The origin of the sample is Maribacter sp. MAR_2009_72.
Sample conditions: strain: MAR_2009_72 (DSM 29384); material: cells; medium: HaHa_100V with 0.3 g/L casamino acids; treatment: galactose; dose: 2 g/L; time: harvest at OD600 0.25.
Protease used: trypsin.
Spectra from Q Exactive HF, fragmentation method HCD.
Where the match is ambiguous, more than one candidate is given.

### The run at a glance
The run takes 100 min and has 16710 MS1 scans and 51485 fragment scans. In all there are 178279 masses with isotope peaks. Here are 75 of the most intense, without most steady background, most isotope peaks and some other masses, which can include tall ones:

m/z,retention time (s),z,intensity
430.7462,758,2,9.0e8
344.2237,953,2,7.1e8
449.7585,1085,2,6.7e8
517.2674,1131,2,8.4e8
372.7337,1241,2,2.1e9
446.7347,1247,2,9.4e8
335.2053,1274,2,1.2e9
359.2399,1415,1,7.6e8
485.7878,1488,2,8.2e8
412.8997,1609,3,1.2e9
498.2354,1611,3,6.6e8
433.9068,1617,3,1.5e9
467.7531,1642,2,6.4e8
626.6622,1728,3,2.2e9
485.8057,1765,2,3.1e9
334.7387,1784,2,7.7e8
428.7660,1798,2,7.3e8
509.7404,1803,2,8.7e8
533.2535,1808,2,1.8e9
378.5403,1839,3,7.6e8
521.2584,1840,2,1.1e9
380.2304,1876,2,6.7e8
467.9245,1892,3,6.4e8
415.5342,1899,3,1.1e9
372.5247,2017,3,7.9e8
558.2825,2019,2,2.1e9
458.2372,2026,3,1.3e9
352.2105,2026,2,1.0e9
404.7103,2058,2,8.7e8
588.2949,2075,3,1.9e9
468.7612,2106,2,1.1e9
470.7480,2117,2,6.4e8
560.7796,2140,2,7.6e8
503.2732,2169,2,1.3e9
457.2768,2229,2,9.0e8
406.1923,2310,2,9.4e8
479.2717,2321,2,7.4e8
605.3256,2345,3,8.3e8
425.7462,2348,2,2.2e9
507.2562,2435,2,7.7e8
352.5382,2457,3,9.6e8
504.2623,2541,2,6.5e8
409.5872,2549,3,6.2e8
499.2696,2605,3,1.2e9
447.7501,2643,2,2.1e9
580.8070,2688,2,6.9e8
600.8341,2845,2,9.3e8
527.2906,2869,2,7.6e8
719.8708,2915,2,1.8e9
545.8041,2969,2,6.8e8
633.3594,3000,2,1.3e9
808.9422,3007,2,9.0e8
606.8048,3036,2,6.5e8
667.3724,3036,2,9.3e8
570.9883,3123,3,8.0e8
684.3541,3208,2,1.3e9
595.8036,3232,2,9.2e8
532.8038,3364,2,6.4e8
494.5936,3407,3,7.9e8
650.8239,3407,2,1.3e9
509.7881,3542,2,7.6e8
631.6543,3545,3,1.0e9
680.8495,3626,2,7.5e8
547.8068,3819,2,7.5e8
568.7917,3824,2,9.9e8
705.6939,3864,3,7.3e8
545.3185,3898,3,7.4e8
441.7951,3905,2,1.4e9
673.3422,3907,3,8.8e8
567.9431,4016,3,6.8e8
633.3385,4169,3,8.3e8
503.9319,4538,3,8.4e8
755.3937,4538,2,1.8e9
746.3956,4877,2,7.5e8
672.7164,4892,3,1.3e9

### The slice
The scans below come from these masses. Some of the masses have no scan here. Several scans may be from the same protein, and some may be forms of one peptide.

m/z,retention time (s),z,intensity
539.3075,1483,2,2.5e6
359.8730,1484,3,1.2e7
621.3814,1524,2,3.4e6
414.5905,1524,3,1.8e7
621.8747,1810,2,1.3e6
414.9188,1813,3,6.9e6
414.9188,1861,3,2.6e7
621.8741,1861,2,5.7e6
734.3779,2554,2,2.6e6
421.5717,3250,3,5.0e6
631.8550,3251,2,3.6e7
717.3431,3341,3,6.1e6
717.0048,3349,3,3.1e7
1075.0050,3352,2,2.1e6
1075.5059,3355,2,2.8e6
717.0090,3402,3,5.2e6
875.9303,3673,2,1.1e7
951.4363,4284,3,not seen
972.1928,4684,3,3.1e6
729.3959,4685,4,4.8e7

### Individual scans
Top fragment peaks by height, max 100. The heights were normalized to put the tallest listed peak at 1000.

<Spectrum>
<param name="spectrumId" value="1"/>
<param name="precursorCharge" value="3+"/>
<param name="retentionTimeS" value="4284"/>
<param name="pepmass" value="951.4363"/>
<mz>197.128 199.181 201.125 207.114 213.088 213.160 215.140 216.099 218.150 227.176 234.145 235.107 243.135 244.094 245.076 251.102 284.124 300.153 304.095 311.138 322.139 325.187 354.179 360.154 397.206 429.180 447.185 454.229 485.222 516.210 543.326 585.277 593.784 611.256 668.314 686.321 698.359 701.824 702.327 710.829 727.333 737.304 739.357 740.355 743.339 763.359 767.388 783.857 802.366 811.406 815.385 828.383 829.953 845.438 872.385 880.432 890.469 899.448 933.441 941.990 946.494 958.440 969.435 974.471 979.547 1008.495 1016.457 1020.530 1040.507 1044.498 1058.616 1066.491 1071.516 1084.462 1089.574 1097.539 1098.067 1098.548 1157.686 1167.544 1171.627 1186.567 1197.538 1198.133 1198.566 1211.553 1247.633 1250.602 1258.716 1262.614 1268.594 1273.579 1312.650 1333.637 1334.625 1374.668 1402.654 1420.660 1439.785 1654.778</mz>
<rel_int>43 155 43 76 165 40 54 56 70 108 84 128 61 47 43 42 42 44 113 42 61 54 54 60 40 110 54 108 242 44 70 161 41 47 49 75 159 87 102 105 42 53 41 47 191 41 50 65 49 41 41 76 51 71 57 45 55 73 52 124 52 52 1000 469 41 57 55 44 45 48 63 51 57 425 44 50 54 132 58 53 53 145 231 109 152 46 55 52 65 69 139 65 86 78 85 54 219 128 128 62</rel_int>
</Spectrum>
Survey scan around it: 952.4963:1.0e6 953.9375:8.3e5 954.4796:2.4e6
Identified fragments: 234.145 y2; 397.206 y3; 454.229 y4; 686.321 y6; 743.339 y7; 872.385 y8; 969.435 y9; 485.222 y9²⁺; 1084.462 y10; 1197.538 y11; 1268.594 y12; 235.107 b2; 585.277 b5; 698.359 b6; 845.438 b7; 974.471 b8; 1071.516 b9; 1186.567 b10; 593.784 b10²⁺; 1333.637 b11; 1420.660 b12; 710.829 b12²⁺; 1654.778 b14; 668.314 y6-H2O; 1402.654 b12-H2O; 701.824 b12-H2O²⁺; 702.327 b12-NH3²⁺; 783.857 b13-NH3²⁺; 933.441 b16-NH3²⁺; 207.114 a2; 213.088 internal PD; 251.102 internal SY; 284.124 internal PEG; 300.153 internal AID; 322.139 internal SYA; 360.154 internal PDF; 447.185 internal PDFS; 516.210 internal PEGTM
Interpretation: YAVNHIFEPDFSYAIDPEGTMGYSK via the M+1 peak
Probability correct: 99%
Next best: none in contention

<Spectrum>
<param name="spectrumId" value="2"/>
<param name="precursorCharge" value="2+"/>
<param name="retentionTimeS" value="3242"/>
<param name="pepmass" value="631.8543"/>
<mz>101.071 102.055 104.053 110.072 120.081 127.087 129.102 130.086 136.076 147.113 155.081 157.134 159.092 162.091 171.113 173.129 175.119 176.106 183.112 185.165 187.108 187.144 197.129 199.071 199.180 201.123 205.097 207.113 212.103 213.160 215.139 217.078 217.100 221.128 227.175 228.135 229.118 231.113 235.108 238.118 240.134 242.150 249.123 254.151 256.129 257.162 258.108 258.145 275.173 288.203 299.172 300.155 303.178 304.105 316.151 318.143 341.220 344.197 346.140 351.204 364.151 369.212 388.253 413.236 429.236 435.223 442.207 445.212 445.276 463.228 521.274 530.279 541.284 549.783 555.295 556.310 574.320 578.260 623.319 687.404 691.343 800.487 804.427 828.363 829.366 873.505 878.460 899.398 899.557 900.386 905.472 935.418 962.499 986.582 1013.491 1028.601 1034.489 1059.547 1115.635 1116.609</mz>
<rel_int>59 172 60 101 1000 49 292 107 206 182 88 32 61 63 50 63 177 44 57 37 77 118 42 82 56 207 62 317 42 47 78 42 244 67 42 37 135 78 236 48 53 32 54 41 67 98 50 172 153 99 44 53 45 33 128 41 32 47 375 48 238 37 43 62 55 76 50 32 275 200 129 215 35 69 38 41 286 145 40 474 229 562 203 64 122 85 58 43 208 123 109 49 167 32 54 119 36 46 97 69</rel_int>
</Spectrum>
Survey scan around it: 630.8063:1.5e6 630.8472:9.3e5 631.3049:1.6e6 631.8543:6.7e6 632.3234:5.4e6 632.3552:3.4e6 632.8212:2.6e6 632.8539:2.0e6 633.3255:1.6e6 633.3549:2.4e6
Identified fragments: 147.113 y1; 275.173 y2; 388.253 y3; 445.276 y4; 574.320 y5; 687.404 y6; 800.487 y7; 899.557 y8; 1028.601 y9; 1115.635 y10; 235.108 b2; 364.151 b3; 129.102 y1-H2O; 130.086 y1-NH3; 257.162 y2-H2O; 258.145 y2-NH3; 556.310 y5-H2O; 217.100 b2-H2O; 346.140 b3-H2O; 445.212 b4-H2O; 207.113 a2; 171.113 internal GL; 185.165 internal VI-CO; 199.180 internal II-CO; 201.123 internal EV-CO; 213.160 internal VI; 227.175 internal II; 229.118 internal EV; 242.150 internal LQ; 299.172 internal GLQ; 300.155 internal IEG; 316.151 internal SEV; 429.236 internal SEVI; 101.071 Imm-Q; 102.055 Imm-E; 120.081 Imm-F
Interpretation: FSEVIIEGLQK
Probability correct: 99%
Next best: none in contention
Further peaks fit a co-eluting peptide: FGPGTLIDGMQK, charge 2, m/z 632.32; its peaks: 205.097 b2; 578.260 y5; 691.343 y6; 804.427 y7; 905.472 y8; 962.499 y9; 1059.547 y10

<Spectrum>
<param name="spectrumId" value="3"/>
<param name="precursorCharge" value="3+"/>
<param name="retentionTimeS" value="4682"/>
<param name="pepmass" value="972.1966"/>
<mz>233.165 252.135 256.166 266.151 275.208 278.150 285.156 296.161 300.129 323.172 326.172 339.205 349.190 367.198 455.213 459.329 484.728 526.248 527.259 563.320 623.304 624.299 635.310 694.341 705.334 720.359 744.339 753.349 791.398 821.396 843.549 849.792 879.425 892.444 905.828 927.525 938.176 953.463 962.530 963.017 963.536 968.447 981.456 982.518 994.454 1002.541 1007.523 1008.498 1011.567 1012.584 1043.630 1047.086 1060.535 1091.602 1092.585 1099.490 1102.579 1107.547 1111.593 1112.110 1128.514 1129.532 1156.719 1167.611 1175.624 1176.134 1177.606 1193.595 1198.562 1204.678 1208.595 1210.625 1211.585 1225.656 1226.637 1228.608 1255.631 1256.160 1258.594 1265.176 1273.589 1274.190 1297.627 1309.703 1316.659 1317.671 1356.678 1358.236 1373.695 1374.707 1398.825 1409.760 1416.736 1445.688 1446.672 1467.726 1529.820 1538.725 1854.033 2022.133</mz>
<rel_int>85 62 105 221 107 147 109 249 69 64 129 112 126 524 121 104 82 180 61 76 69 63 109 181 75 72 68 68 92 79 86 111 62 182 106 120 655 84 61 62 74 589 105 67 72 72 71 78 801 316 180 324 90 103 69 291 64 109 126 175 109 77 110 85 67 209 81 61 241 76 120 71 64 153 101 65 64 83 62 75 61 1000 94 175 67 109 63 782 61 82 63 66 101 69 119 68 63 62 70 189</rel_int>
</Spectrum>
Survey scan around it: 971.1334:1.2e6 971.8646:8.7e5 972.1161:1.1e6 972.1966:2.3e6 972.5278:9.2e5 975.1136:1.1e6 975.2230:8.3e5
Identified fragments: 275.208 y2; 459.329 y4; 843.549 y7; 1043.630 y9; 1156.719 y10; 1398.825 y12; 1854.033 y17; 927.525 y17²⁺; 2022.133 y19; 1011.567 y19²⁺; 1047.086 y20²⁺; 1111.593 y21²⁺; 1176.134 y22²⁺; 1225.656 y23²⁺; 1274.190 y24²⁺; 1309.703 y25²⁺; 1358.236 y26²⁺; 905.828 y26³⁺; 938.176 y27³⁺; 296.161 b3; 367.198 b4; 563.320 b6; 821.396 b8; 892.444 b9; 1060.535 b11; 1167.611 y22-NH3²⁺; 1265.176 y24-H2O²⁺; 278.150 b3-H2O; 349.190 b4-H2O; 339.205 a4; 266.151 internal PPA; 323.172 internal PAGP; 326.172 internal PVE; 455.213 internal PVEE; 526.248 internal PVEEA; 623.304 internal PAPVEE
Interpretation: TPPAPVEEAPAGPTAEELLAEIRDALKK via the M+1 peak
Probability correct: 99%
Next best: none in contention

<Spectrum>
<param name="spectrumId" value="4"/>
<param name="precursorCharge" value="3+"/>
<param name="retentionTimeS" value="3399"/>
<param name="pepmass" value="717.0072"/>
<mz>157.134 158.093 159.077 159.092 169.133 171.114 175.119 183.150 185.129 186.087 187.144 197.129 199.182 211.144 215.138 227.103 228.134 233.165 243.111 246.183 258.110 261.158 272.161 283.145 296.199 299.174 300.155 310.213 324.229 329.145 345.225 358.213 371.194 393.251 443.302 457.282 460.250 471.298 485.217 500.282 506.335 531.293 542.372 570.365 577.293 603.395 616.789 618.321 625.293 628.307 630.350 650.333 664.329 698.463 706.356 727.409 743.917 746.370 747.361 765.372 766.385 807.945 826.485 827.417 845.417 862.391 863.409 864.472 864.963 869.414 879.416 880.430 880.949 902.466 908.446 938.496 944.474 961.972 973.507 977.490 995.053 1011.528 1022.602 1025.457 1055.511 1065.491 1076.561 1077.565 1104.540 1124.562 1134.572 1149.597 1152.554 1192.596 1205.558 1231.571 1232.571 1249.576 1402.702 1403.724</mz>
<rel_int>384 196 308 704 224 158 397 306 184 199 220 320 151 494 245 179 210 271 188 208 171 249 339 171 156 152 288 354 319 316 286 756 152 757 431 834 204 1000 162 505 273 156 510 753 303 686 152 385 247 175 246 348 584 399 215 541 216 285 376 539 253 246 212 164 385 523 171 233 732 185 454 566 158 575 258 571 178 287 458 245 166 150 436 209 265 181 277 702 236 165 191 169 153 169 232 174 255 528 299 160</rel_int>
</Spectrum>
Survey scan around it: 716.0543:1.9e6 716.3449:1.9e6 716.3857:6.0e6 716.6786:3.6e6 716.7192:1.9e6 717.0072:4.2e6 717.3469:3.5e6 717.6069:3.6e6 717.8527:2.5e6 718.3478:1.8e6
Identified fragments: 175.119 y1; 345.225 y3; 460.250 y4; 531.293 y5; 618.321 y6; 747.361 y7; 862.391 y8; 1025.457 y9; 977.490 b8; 1124.562 b9; 158.093 y1-NH3; 159.092 Imm-W
Interpretation: KLNQWGSYFYDESADVAR
Probability correct: 90%
Next best: none in contention

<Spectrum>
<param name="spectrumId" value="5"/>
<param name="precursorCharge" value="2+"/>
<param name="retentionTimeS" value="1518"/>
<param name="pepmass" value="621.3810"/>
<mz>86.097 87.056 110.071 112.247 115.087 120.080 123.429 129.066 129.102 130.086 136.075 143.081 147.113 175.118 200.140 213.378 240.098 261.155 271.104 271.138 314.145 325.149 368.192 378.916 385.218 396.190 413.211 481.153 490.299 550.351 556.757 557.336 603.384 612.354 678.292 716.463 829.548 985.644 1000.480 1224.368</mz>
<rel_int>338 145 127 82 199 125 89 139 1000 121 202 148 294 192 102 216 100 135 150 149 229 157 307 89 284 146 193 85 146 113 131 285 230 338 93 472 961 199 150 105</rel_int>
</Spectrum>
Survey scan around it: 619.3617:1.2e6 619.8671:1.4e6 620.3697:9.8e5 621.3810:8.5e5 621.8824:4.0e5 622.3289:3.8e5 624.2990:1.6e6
Identified fragments: 147.113 y1; 490.299 y4; 603.384 y5; 716.463 y6; 829.548 y7; 985.644 y9; 550.351 y10²⁺; 143.081 b2; 314.145 b4; 413.211 b5; 129.102 y1-H2O; 130.086 y1-NH3; 240.098 b3-NH3; 396.190 b5-NH3; 115.087 a2; 385.218 a5; 271.138 internal NGV; 86.097 Imm-L/I; 87.056 Imm-N
Interpretation: AANGVIIINTKK
Probability correct: 99%
Next best: none in contention

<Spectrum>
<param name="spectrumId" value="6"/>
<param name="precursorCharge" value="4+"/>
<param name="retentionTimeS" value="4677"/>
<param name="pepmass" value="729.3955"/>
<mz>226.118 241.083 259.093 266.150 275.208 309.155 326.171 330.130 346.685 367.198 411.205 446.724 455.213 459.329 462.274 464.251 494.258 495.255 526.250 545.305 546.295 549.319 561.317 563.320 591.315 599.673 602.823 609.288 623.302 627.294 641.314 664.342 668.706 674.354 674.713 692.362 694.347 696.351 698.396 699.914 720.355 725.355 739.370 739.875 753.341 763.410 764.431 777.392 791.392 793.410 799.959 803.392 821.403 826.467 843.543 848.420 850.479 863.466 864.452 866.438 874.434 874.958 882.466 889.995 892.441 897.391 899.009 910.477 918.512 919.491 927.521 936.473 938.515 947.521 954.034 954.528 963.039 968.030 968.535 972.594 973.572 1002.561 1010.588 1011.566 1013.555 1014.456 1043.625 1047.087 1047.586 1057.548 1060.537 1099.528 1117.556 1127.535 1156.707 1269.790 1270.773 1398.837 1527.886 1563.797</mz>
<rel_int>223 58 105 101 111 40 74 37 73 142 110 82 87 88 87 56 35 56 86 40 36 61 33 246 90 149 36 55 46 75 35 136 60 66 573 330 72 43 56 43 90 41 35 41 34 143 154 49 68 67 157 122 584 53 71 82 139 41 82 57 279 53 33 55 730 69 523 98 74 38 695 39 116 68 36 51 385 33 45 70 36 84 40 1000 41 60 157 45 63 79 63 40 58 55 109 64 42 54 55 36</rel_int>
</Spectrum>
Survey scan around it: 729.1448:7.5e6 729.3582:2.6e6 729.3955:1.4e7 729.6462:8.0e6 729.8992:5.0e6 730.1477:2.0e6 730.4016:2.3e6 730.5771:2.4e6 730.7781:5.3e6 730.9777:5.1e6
Identified fragments: 275.208 y2; 459.329 y4; 843.543 y7; 972.594 y8; 1043.625 y9; 1156.707 y10; 1269.790 y11; 1398.837 y12; 699.914 y12²⁺; 1527.886 y13; 799.959 y14²⁺; 850.479 y15²⁺; 899.009 y16²⁺; 599.673 y16³⁺; 927.521 y17²⁺; 963.039 y18²⁺; 1011.566 y19²⁺; 674.713 y19³⁺; 1047.087 y20²⁺; 698.396 y20³⁺; 367.198 b4; 464.251 b5; 563.320 b6; 692.362 b7; 821.403 b8; 892.441 b9; 1060.537 b11; 1117.556 b12; 918.512 y17-H2O²⁺; 954.034 y18-H2O²⁺; 954.528 y18-NH3²⁺; 1002.561 y19-H2O²⁺; 545.305 b6-H2O; 674.354 b7-H2O; 803.392 b8-H2O; 874.434 b9-H2O; 793.410 a8; 864.452 a9; 226.118 internal PAG; 241.083 internal EE-H2O; 259.093 internal EE; 266.150 internal PPA; 326.171 internal PVE; 330.130 internal EEA; 455.213 internal PVEE; 462.274 internal PPAPV; 494.258 internal PAPVE; 495.255 internal PAGPTA; 526.250 internal PVEEA; 591.315 internal PPAPVE; 623.302 internal PAPVEE; 641.314 internal PTAEEL; 1047.586 y20²⁺ iso1
Interpretation: TPPAPVEEAPAGPTAEELLAEIRDALKK via the M+1 peak
Probability correct: 65%
Next best: PTPAPVEEAPAGPTAEELLAEIRDALKK via the M+1 peak [30%]

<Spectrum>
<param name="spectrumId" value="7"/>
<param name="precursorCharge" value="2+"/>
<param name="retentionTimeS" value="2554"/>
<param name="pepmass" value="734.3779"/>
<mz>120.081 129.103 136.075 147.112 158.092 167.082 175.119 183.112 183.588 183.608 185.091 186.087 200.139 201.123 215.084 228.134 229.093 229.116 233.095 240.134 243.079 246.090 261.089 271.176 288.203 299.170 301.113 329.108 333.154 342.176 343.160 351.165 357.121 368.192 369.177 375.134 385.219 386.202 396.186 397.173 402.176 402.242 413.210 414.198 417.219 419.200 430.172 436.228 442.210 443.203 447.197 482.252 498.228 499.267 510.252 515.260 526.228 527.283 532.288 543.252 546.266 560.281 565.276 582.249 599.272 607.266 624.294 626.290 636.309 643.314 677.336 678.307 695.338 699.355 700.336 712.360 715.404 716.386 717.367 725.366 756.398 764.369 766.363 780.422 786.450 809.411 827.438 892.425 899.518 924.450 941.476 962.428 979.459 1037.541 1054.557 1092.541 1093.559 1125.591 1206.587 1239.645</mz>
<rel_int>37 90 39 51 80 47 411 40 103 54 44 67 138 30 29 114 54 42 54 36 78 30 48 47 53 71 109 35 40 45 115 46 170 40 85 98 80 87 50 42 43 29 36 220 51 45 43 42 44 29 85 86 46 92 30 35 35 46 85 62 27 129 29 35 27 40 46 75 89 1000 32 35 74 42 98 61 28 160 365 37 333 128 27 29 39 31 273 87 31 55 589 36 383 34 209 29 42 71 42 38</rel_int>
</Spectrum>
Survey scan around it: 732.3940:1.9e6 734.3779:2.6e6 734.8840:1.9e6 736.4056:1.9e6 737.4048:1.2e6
Identified fragments: 175.119 y1; 417.219 y3; 546.266 y4; 643.314 y5; 756.398 y6; 827.438 y7; 941.476 y8; 1054.557 y9; 1125.591 y10; 1239.645 y11; 229.116 b2; 343.160 b3; 414.198 b4; 527.283 b5; 712.360 b7; 158.092 y1-NH3; 626.290 y5-NH3; 809.411 y7-H2O; 924.450 y8-NH3; 1037.541 y9-NH3; 396.186 b4-H2O; 397.173 b4-NH3; 510.252 b5-NH3; 624.294 b6-NH3; 695.338 b7-NH3; 201.123 a2; 386.202 a4; 725.366 p-H2O²⁺; 186.087 internal NA; 200.139 internal LN-CO; 228.134 internal LN; 299.170 internal NAL; 301.113 internal DNA; 413.210 internal NALN
Interpretation: LDNALNALPENQR
Probability correct: 99%
Next best: none in contention

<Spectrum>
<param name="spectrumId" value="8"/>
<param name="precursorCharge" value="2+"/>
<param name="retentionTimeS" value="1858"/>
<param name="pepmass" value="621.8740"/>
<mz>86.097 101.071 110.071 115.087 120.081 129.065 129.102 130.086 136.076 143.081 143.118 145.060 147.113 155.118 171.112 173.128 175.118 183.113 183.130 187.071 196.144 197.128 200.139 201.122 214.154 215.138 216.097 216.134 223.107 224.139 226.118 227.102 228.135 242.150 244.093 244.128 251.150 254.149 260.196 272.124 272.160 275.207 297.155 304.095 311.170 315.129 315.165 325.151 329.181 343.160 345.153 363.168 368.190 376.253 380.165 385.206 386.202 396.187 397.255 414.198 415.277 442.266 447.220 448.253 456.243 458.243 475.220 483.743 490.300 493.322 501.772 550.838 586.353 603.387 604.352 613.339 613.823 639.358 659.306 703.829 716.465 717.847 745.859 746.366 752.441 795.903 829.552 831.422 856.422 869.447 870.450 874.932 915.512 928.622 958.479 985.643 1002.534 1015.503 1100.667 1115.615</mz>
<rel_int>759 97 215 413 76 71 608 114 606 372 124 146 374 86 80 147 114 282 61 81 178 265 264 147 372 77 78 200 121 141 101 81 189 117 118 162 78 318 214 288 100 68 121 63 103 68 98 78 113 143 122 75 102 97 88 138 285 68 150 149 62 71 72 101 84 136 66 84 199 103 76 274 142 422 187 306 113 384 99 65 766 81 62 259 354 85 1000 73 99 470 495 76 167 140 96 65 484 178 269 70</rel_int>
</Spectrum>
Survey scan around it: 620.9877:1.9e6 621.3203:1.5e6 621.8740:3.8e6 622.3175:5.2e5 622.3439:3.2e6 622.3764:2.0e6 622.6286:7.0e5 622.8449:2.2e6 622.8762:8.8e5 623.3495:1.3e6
Relative to scan 5, the neutral mass is about 0.99 Da heavier. Recurring here: that scan's b2, y1, y4, y5, y6, y7 and y9. Moved by the same mass, divided by the ion's charge: scan 5's b4 to 315.129, b5 to 414.198, y10²⁺ to 550.838.
Identified fragments: 147.113 y1; 275.207 y2; 376.253 y3; 490.300 y4; 603.387 y5; 716.465 y6; 829.552 y7; 415.277 y7²⁺; 928.622 y8; 985.643 y9; 493.322 y9²⁺; 1100.667 y10; 550.838 y10²⁺; 586.353 y11²⁺; 143.081 b2; 315.129 b4; 414.198 b5; 129.102 y1-H2O; 130.086 y1-NH3; 396.187 b5-H2O; 115.087 a2; 386.202 a5; 244.093 internal AN(deam)G; 272.124 internal N(deam)GV; 311.170 internal INT-H2O; 329.181 internal INT; 343.160 internal AN(deam)GV; 385.206 internal N(deam)GVI; 442.266 internal IINT; 86.097 Imm-L/I
Interpretation: AAN(deam)GVIIINTKK
Probability correct: 99%
Next best: none in contention

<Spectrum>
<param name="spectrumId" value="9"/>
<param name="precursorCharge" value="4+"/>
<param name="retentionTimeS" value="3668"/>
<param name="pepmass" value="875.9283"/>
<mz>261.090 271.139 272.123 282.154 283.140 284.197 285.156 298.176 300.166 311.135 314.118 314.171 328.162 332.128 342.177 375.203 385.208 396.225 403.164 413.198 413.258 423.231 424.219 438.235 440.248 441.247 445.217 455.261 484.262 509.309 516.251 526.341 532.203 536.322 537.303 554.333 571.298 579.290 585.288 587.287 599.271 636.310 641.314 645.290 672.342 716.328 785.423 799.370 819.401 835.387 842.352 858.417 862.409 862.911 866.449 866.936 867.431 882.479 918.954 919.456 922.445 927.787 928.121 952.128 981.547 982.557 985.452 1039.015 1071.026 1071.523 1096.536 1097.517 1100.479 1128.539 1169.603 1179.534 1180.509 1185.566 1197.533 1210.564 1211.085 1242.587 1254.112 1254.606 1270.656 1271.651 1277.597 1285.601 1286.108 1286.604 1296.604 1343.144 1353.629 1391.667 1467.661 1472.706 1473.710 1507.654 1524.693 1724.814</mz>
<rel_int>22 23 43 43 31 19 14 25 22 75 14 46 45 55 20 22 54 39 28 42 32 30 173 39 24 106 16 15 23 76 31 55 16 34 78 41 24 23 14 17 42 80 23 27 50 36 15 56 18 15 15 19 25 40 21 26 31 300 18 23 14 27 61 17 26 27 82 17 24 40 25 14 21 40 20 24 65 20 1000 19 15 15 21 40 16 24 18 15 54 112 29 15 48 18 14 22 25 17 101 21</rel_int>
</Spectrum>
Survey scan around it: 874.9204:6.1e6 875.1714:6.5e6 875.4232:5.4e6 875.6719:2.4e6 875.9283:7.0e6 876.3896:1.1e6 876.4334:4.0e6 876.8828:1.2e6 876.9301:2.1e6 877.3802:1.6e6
Identified fragments: none
Interpretation: not identified
Seems to contain ions of: LAEAM(ox)EAPISDVDGM(ox)VIGGHSDTGMVPLTSHATR, charge 4, m/z 875.17; its peaks: 314.171 b3; 385.208 b4; 484.262 y4; 571.298 y5; 672.342 y6; 785.423 y7; 882.479 y8; 981.547 y9; 1169.603 y11; 1270.656 y12; 1472.706 y14

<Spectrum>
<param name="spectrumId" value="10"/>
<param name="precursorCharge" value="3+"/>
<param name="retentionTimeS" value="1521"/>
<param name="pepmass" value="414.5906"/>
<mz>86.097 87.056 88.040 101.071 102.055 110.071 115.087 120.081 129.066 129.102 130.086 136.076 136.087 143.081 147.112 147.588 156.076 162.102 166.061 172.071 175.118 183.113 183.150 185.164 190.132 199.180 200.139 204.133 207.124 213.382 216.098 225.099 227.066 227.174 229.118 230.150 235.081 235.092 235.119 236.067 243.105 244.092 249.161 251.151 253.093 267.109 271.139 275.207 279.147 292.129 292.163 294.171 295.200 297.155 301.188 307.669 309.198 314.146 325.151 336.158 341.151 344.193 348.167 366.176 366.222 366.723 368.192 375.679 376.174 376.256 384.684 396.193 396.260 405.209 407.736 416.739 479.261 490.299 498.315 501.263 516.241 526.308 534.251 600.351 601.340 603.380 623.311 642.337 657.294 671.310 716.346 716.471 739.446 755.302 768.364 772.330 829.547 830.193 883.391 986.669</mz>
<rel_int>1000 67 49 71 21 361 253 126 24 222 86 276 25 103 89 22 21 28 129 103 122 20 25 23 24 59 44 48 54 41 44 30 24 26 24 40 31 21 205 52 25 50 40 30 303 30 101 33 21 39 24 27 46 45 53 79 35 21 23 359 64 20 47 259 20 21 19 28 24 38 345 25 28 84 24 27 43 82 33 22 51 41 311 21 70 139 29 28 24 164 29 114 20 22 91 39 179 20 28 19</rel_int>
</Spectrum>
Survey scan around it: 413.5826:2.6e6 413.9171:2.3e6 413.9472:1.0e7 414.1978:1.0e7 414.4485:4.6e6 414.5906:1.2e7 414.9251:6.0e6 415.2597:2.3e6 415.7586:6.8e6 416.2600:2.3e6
The same neutral mass as scan 5, at another charge and at about the same time. The peaks in common include scan 5's b2, b4, y1, y4, y5, y6 and y7.
Identified fragments: 147.112 y1; 275.207 y2; 376.256 y3; 490.299 y4; 603.380 y5; 716.471 y6; 829.547 y7; 143.081 b2; 314.146 b4; 129.102 y1-H2O; 130.086 y1-NH3; 396.193 b5-NH3; 115.087 a2; 271.139 internal NGV; 344.193 internal NTK; 86.097 Imm-L/I; 87.056 Imm-N
Interpretation: AANGVIIINTKK
Probability correct: 99%
Next best: none in contention

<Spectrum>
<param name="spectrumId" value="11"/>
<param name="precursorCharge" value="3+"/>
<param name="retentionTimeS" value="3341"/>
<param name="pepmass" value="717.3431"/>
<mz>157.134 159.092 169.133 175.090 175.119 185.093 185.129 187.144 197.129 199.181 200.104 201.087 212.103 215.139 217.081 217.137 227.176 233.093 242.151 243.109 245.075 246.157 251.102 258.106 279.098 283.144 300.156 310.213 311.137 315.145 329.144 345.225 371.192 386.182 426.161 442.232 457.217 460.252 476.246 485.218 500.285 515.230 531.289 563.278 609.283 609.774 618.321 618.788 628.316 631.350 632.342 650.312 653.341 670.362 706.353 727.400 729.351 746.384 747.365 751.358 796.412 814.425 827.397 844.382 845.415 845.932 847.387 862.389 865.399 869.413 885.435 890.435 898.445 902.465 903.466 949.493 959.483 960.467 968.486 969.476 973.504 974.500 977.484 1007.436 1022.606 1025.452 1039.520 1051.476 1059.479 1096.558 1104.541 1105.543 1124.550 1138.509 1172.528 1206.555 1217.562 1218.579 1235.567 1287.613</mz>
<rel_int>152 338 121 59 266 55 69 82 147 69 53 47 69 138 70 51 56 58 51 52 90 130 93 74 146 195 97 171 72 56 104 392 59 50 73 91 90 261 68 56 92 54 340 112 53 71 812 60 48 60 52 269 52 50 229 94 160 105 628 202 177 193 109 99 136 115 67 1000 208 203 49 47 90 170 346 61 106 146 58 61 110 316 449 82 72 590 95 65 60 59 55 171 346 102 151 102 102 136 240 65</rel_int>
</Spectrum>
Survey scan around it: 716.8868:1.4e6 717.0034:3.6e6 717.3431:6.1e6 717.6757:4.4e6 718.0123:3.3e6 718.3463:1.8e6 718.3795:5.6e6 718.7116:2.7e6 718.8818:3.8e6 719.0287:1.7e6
Identified fragments: 175.119 y1; 246.157 y2; 345.225 y3; 460.252 y4; 531.289 y5; 618.321 y6; 747.365 y7; 862.389 y8; 1025.452 y9; 1172.528 y10; 670.362 b5; 814.425 b7; 977.484 b8; 1124.550 b9; 1287.613 b10; 729.351 y7-H2O; 844.382 y8-H2O; 1007.436 y9-H2O; 653.341 b5-NH3; 796.412 b7-H2O; 959.483 b8-H2O; 960.467 b8-NH3; 949.493 a8; 1096.558 a9; 217.081 internal ES; 233.093 internal SY-H2O; 243.109 internal NQ; 245.075 internal DE; 251.102 internal SY; 279.098 internal YD; 283.144 internal YF-CO; 311.137 internal YF; 315.145 internal QW; 159.092 Imm-W
Interpretation: KLNQWGSYFYDESADVAR via the M+1 peak
Probability correct: 99%
Next best: none in contention

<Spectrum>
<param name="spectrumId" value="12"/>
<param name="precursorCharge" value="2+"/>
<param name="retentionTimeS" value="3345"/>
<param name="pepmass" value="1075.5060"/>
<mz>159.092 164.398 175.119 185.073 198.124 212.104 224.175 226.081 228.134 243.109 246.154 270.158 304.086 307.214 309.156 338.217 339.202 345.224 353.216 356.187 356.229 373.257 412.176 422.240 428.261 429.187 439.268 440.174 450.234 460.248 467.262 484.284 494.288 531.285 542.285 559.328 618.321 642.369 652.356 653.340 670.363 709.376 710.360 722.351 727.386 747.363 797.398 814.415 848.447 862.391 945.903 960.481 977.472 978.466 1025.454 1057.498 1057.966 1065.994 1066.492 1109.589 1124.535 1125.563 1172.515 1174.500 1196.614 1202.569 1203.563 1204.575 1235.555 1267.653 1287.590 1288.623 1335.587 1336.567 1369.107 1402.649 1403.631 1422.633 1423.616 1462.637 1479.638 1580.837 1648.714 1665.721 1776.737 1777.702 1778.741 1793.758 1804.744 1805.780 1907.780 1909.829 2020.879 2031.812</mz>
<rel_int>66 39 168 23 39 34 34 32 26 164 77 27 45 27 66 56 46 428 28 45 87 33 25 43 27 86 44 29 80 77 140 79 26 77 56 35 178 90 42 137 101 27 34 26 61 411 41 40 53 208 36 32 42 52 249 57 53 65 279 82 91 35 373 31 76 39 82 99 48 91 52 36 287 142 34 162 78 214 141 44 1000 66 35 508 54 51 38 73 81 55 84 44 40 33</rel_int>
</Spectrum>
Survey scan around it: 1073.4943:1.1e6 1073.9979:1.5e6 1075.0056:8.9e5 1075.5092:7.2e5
Identified fragments: 175.119 y1; 246.154 y2; 345.224 y3; 460.248 y4; 531.285 y5; 618.321 y6; 747.363 y7; 862.391 y8; 1025.454 y9; 1172.515 y10; 1335.587 y11; 1422.633 y12; 1479.638 y13; 1665.721 y14; 1793.758 y15; 2020.879 y17; 356.229 b3; 484.284 b4; 670.363 b5; 727.386 b6; 814.415 b7; 977.472 b8; 1124.535 b9; 1402.649 b11; 1462.637 y13-NH3; 1648.714 y14-NH3; 1776.737 y15-NH3; 945.903 y16-NH3²⁺; 224.175 b2-H2O; 338.217 b3-H2O; 339.202 b3-NH3; 467.262 b4-NH3; 652.356 b5-H2O; 653.340 b5-NH3; 709.376 b6-H2O; 710.360 b6-NH3; 797.398 b7-NH3; 642.369 a5; 1065.994 p-H2O²⁺; 1066.492 p-NH3²⁺; 228.134 internal LN; 243.109 internal NQ; 429.187 internal NQW; 159.092 Imm-W
Interpretation: KLNQWGSYFYDESADVAR via the M+1 peak
Probability correct: 99%
Next best: none in contention

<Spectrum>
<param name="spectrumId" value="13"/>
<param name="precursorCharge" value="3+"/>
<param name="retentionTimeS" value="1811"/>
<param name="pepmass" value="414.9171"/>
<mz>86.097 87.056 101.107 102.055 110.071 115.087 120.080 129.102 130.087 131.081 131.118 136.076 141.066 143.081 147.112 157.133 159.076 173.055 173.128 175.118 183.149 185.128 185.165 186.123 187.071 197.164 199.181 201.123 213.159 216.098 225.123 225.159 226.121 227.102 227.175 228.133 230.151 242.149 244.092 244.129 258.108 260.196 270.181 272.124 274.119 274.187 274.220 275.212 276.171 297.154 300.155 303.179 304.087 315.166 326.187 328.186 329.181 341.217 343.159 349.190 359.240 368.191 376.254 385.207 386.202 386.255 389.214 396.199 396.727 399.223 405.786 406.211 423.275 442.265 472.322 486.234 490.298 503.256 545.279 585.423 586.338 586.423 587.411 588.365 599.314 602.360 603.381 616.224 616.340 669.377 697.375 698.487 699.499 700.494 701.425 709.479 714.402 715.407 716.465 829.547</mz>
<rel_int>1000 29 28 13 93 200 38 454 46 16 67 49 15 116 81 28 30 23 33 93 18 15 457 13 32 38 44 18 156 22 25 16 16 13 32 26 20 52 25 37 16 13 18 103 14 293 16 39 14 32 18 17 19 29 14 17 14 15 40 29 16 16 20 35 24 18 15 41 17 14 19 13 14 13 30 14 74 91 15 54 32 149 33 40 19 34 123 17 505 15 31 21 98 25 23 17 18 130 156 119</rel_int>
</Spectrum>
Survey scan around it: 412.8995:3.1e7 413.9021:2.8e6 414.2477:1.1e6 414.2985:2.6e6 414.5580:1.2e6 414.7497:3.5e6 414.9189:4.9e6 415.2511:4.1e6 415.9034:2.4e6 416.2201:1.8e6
The same neutral mass as scan 8, in a different charge state. The peaks in common include scan 8's b2, y1, y3, y4, y5, y6 and y7.
Identified fragments: 147.112 y1; 376.254 y3; 490.298 y4; 603.381 y5; 716.465 y6; 829.547 y7; 143.081 b2; 258.108 b3; 129.102 y1-H2O; 130.087 y1-NH3; 115.087 a2; 244.092 internal AN(deam)G; 270.181 internal GVI; 272.124 internal N(deam)GV; 329.181 internal INT; 341.217 internal IIN; 343.159 internal AN(deam)GV; 385.207 internal N(deam)GVI; 442.265 internal IINT; 86.097 Imm-L/I; 87.056 Imm-N; 101.107 Imm-K
Interpretation: AAN(deam)GVIIINTKK
Probability correct: 98%
Next best: none in contention

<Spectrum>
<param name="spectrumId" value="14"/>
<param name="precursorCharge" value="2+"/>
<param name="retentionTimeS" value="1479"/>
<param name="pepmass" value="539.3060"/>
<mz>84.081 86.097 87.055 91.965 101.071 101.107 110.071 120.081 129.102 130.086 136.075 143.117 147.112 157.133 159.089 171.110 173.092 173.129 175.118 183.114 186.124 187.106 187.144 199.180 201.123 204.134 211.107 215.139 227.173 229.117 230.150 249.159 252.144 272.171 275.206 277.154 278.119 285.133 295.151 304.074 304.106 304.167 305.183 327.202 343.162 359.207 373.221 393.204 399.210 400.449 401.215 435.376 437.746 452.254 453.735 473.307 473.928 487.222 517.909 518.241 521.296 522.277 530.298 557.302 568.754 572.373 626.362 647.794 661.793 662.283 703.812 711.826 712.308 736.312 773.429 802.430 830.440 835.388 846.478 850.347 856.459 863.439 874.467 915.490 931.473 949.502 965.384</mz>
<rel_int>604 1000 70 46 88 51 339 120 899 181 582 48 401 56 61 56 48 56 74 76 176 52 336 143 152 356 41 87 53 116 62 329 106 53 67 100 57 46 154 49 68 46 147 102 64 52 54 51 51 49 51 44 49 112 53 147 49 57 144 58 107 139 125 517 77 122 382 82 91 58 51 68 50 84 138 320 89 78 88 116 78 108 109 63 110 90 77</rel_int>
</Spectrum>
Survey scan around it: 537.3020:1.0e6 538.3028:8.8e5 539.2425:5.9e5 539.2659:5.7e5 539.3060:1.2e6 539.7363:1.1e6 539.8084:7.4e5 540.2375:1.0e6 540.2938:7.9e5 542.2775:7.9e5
Identified fragments: 147.112 y1; 204.134 y2; 305.183 y3; 452.254 y4; 227.173 b2; 626.362 b5; 773.429 b6; 874.467 b7; 437.746 b7²⁺; 129.102 y1-H2O; 130.086 y1-NH3; 186.124 y2-H2O; 187.106 y2-NH3; 856.459 b7-H2O; 199.180 a2; 846.478 a7; 530.298 p-H2O²⁺; 84.081 Imm-K-NH3; 86.097 Imm-L/I; 101.071 Imm-Q; 101.107 Imm-K; 120.081 Imm-F
Interpretation: ILRQDFTGK
Probability correct: 98%
Next best: none in contention

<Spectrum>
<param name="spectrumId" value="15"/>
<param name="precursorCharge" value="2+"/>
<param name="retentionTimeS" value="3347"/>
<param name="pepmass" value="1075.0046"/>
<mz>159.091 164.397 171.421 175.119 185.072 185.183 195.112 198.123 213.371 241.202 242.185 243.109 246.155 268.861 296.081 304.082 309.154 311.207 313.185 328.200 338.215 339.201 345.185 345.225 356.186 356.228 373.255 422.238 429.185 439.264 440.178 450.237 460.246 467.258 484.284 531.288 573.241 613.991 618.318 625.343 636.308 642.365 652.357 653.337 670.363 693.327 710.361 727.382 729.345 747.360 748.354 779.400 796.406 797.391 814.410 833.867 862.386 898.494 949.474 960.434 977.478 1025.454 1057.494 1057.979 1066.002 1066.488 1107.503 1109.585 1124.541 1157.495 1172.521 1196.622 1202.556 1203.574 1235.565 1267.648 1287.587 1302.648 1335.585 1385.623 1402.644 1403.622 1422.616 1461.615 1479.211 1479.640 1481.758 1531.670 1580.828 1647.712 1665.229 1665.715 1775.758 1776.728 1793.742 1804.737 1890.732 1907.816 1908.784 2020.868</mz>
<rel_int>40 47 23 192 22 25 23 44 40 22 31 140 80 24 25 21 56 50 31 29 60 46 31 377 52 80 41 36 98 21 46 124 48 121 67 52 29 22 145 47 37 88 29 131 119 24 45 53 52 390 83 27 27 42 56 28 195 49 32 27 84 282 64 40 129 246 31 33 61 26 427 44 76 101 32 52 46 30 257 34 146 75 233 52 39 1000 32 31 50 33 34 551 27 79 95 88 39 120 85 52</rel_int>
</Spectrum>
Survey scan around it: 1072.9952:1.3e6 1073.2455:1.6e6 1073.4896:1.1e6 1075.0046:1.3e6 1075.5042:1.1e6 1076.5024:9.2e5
The same neutral mass as scan 4, in a different charge state. Recurring here: that scan's y1, y3, y4, y5, y6, y7, y8 and y9.
Identified fragments: 175.119 y1; 246.155 y2; 345.225 y3; 460.246 y4; 531.288 y5; 618.318 y6; 747.360 y7; 862.386 y8; 1025.454 y9; 1172.521 y10; 1335.585 y11; 1422.616 y12; 1479.640 y13; 1665.715 y14; 1793.742 y15; 1907.816 y16; 2020.868 y17; 242.185 b2; 356.228 b3; 484.284 b4; 670.363 b5; 727.382 b6; 814.410 b7; 977.478 b8; 1124.541 b9; 1402.644 b11; 1531.670 b12; 328.200 y3-NH3; 729.345 y7-H2O; 1461.615 y13-H2O; 1647.712 y14-H2O; 1775.758 y15-H2O; 1776.728 y15-NH3; 338.215 b3-H2O; 339.201 b3-NH3; 467.258 b4-NH3; 652.357 b5-H2O; 653.337 b5-NH3; 710.361 b6-NH3; 796.406 b7-H2O; 797.391 b7-NH3; 1385.623 b11-NH3; 1066.002 p-H2O²⁺; 1066.488 p-NH3²⁺; 243.109 internal NQ; 429.185 internal NQW; 159.091 Imm-W
Interpretation: KLNQWGSYFYDESADVAR
Probability correct: 99%
Next best: none in contention

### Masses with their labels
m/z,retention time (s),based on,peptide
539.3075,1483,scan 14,ILRQDFTGK
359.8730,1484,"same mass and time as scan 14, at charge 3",ILRQDFTGK
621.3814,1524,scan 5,AANGVIIINTKK
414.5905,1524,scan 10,AANGVIIINTKK
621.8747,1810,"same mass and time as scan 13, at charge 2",AAN(deam)GVIIINTKK
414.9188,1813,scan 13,AAN(deam)GVIIINTKK
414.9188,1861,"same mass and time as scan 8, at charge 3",AAN(deam)GVIIINTKK
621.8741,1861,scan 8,AAN(deam)GVIIINTKK
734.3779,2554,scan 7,LDNALNALPENQR
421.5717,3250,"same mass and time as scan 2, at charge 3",FSEVIIEGLQK
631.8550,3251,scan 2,FSEVIIEGLQK
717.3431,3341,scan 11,KLNQWGSYFYDESADVAR via the M+1 peak
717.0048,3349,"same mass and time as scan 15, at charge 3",KLNQWGSYFYDESADVAR
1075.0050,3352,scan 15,KLNQWGSYFYDESADVAR
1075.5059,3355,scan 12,KLNQWGSYFYDESADVAR via the M+1 peak
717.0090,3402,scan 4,KLNQWGSYFYDESADVAR
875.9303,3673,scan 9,unlabelled
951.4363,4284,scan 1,YAVNHIFEPDFSYAIDPEGTMGYSK via the M+1 peak
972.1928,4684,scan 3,TPPAPVEEAPAGPTAEELLAEIRDALKK via the M+1 peak
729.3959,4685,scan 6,TPPAPVEEAPAGPTAEELLAEIRDALKK via the M+1 peak (uncertain)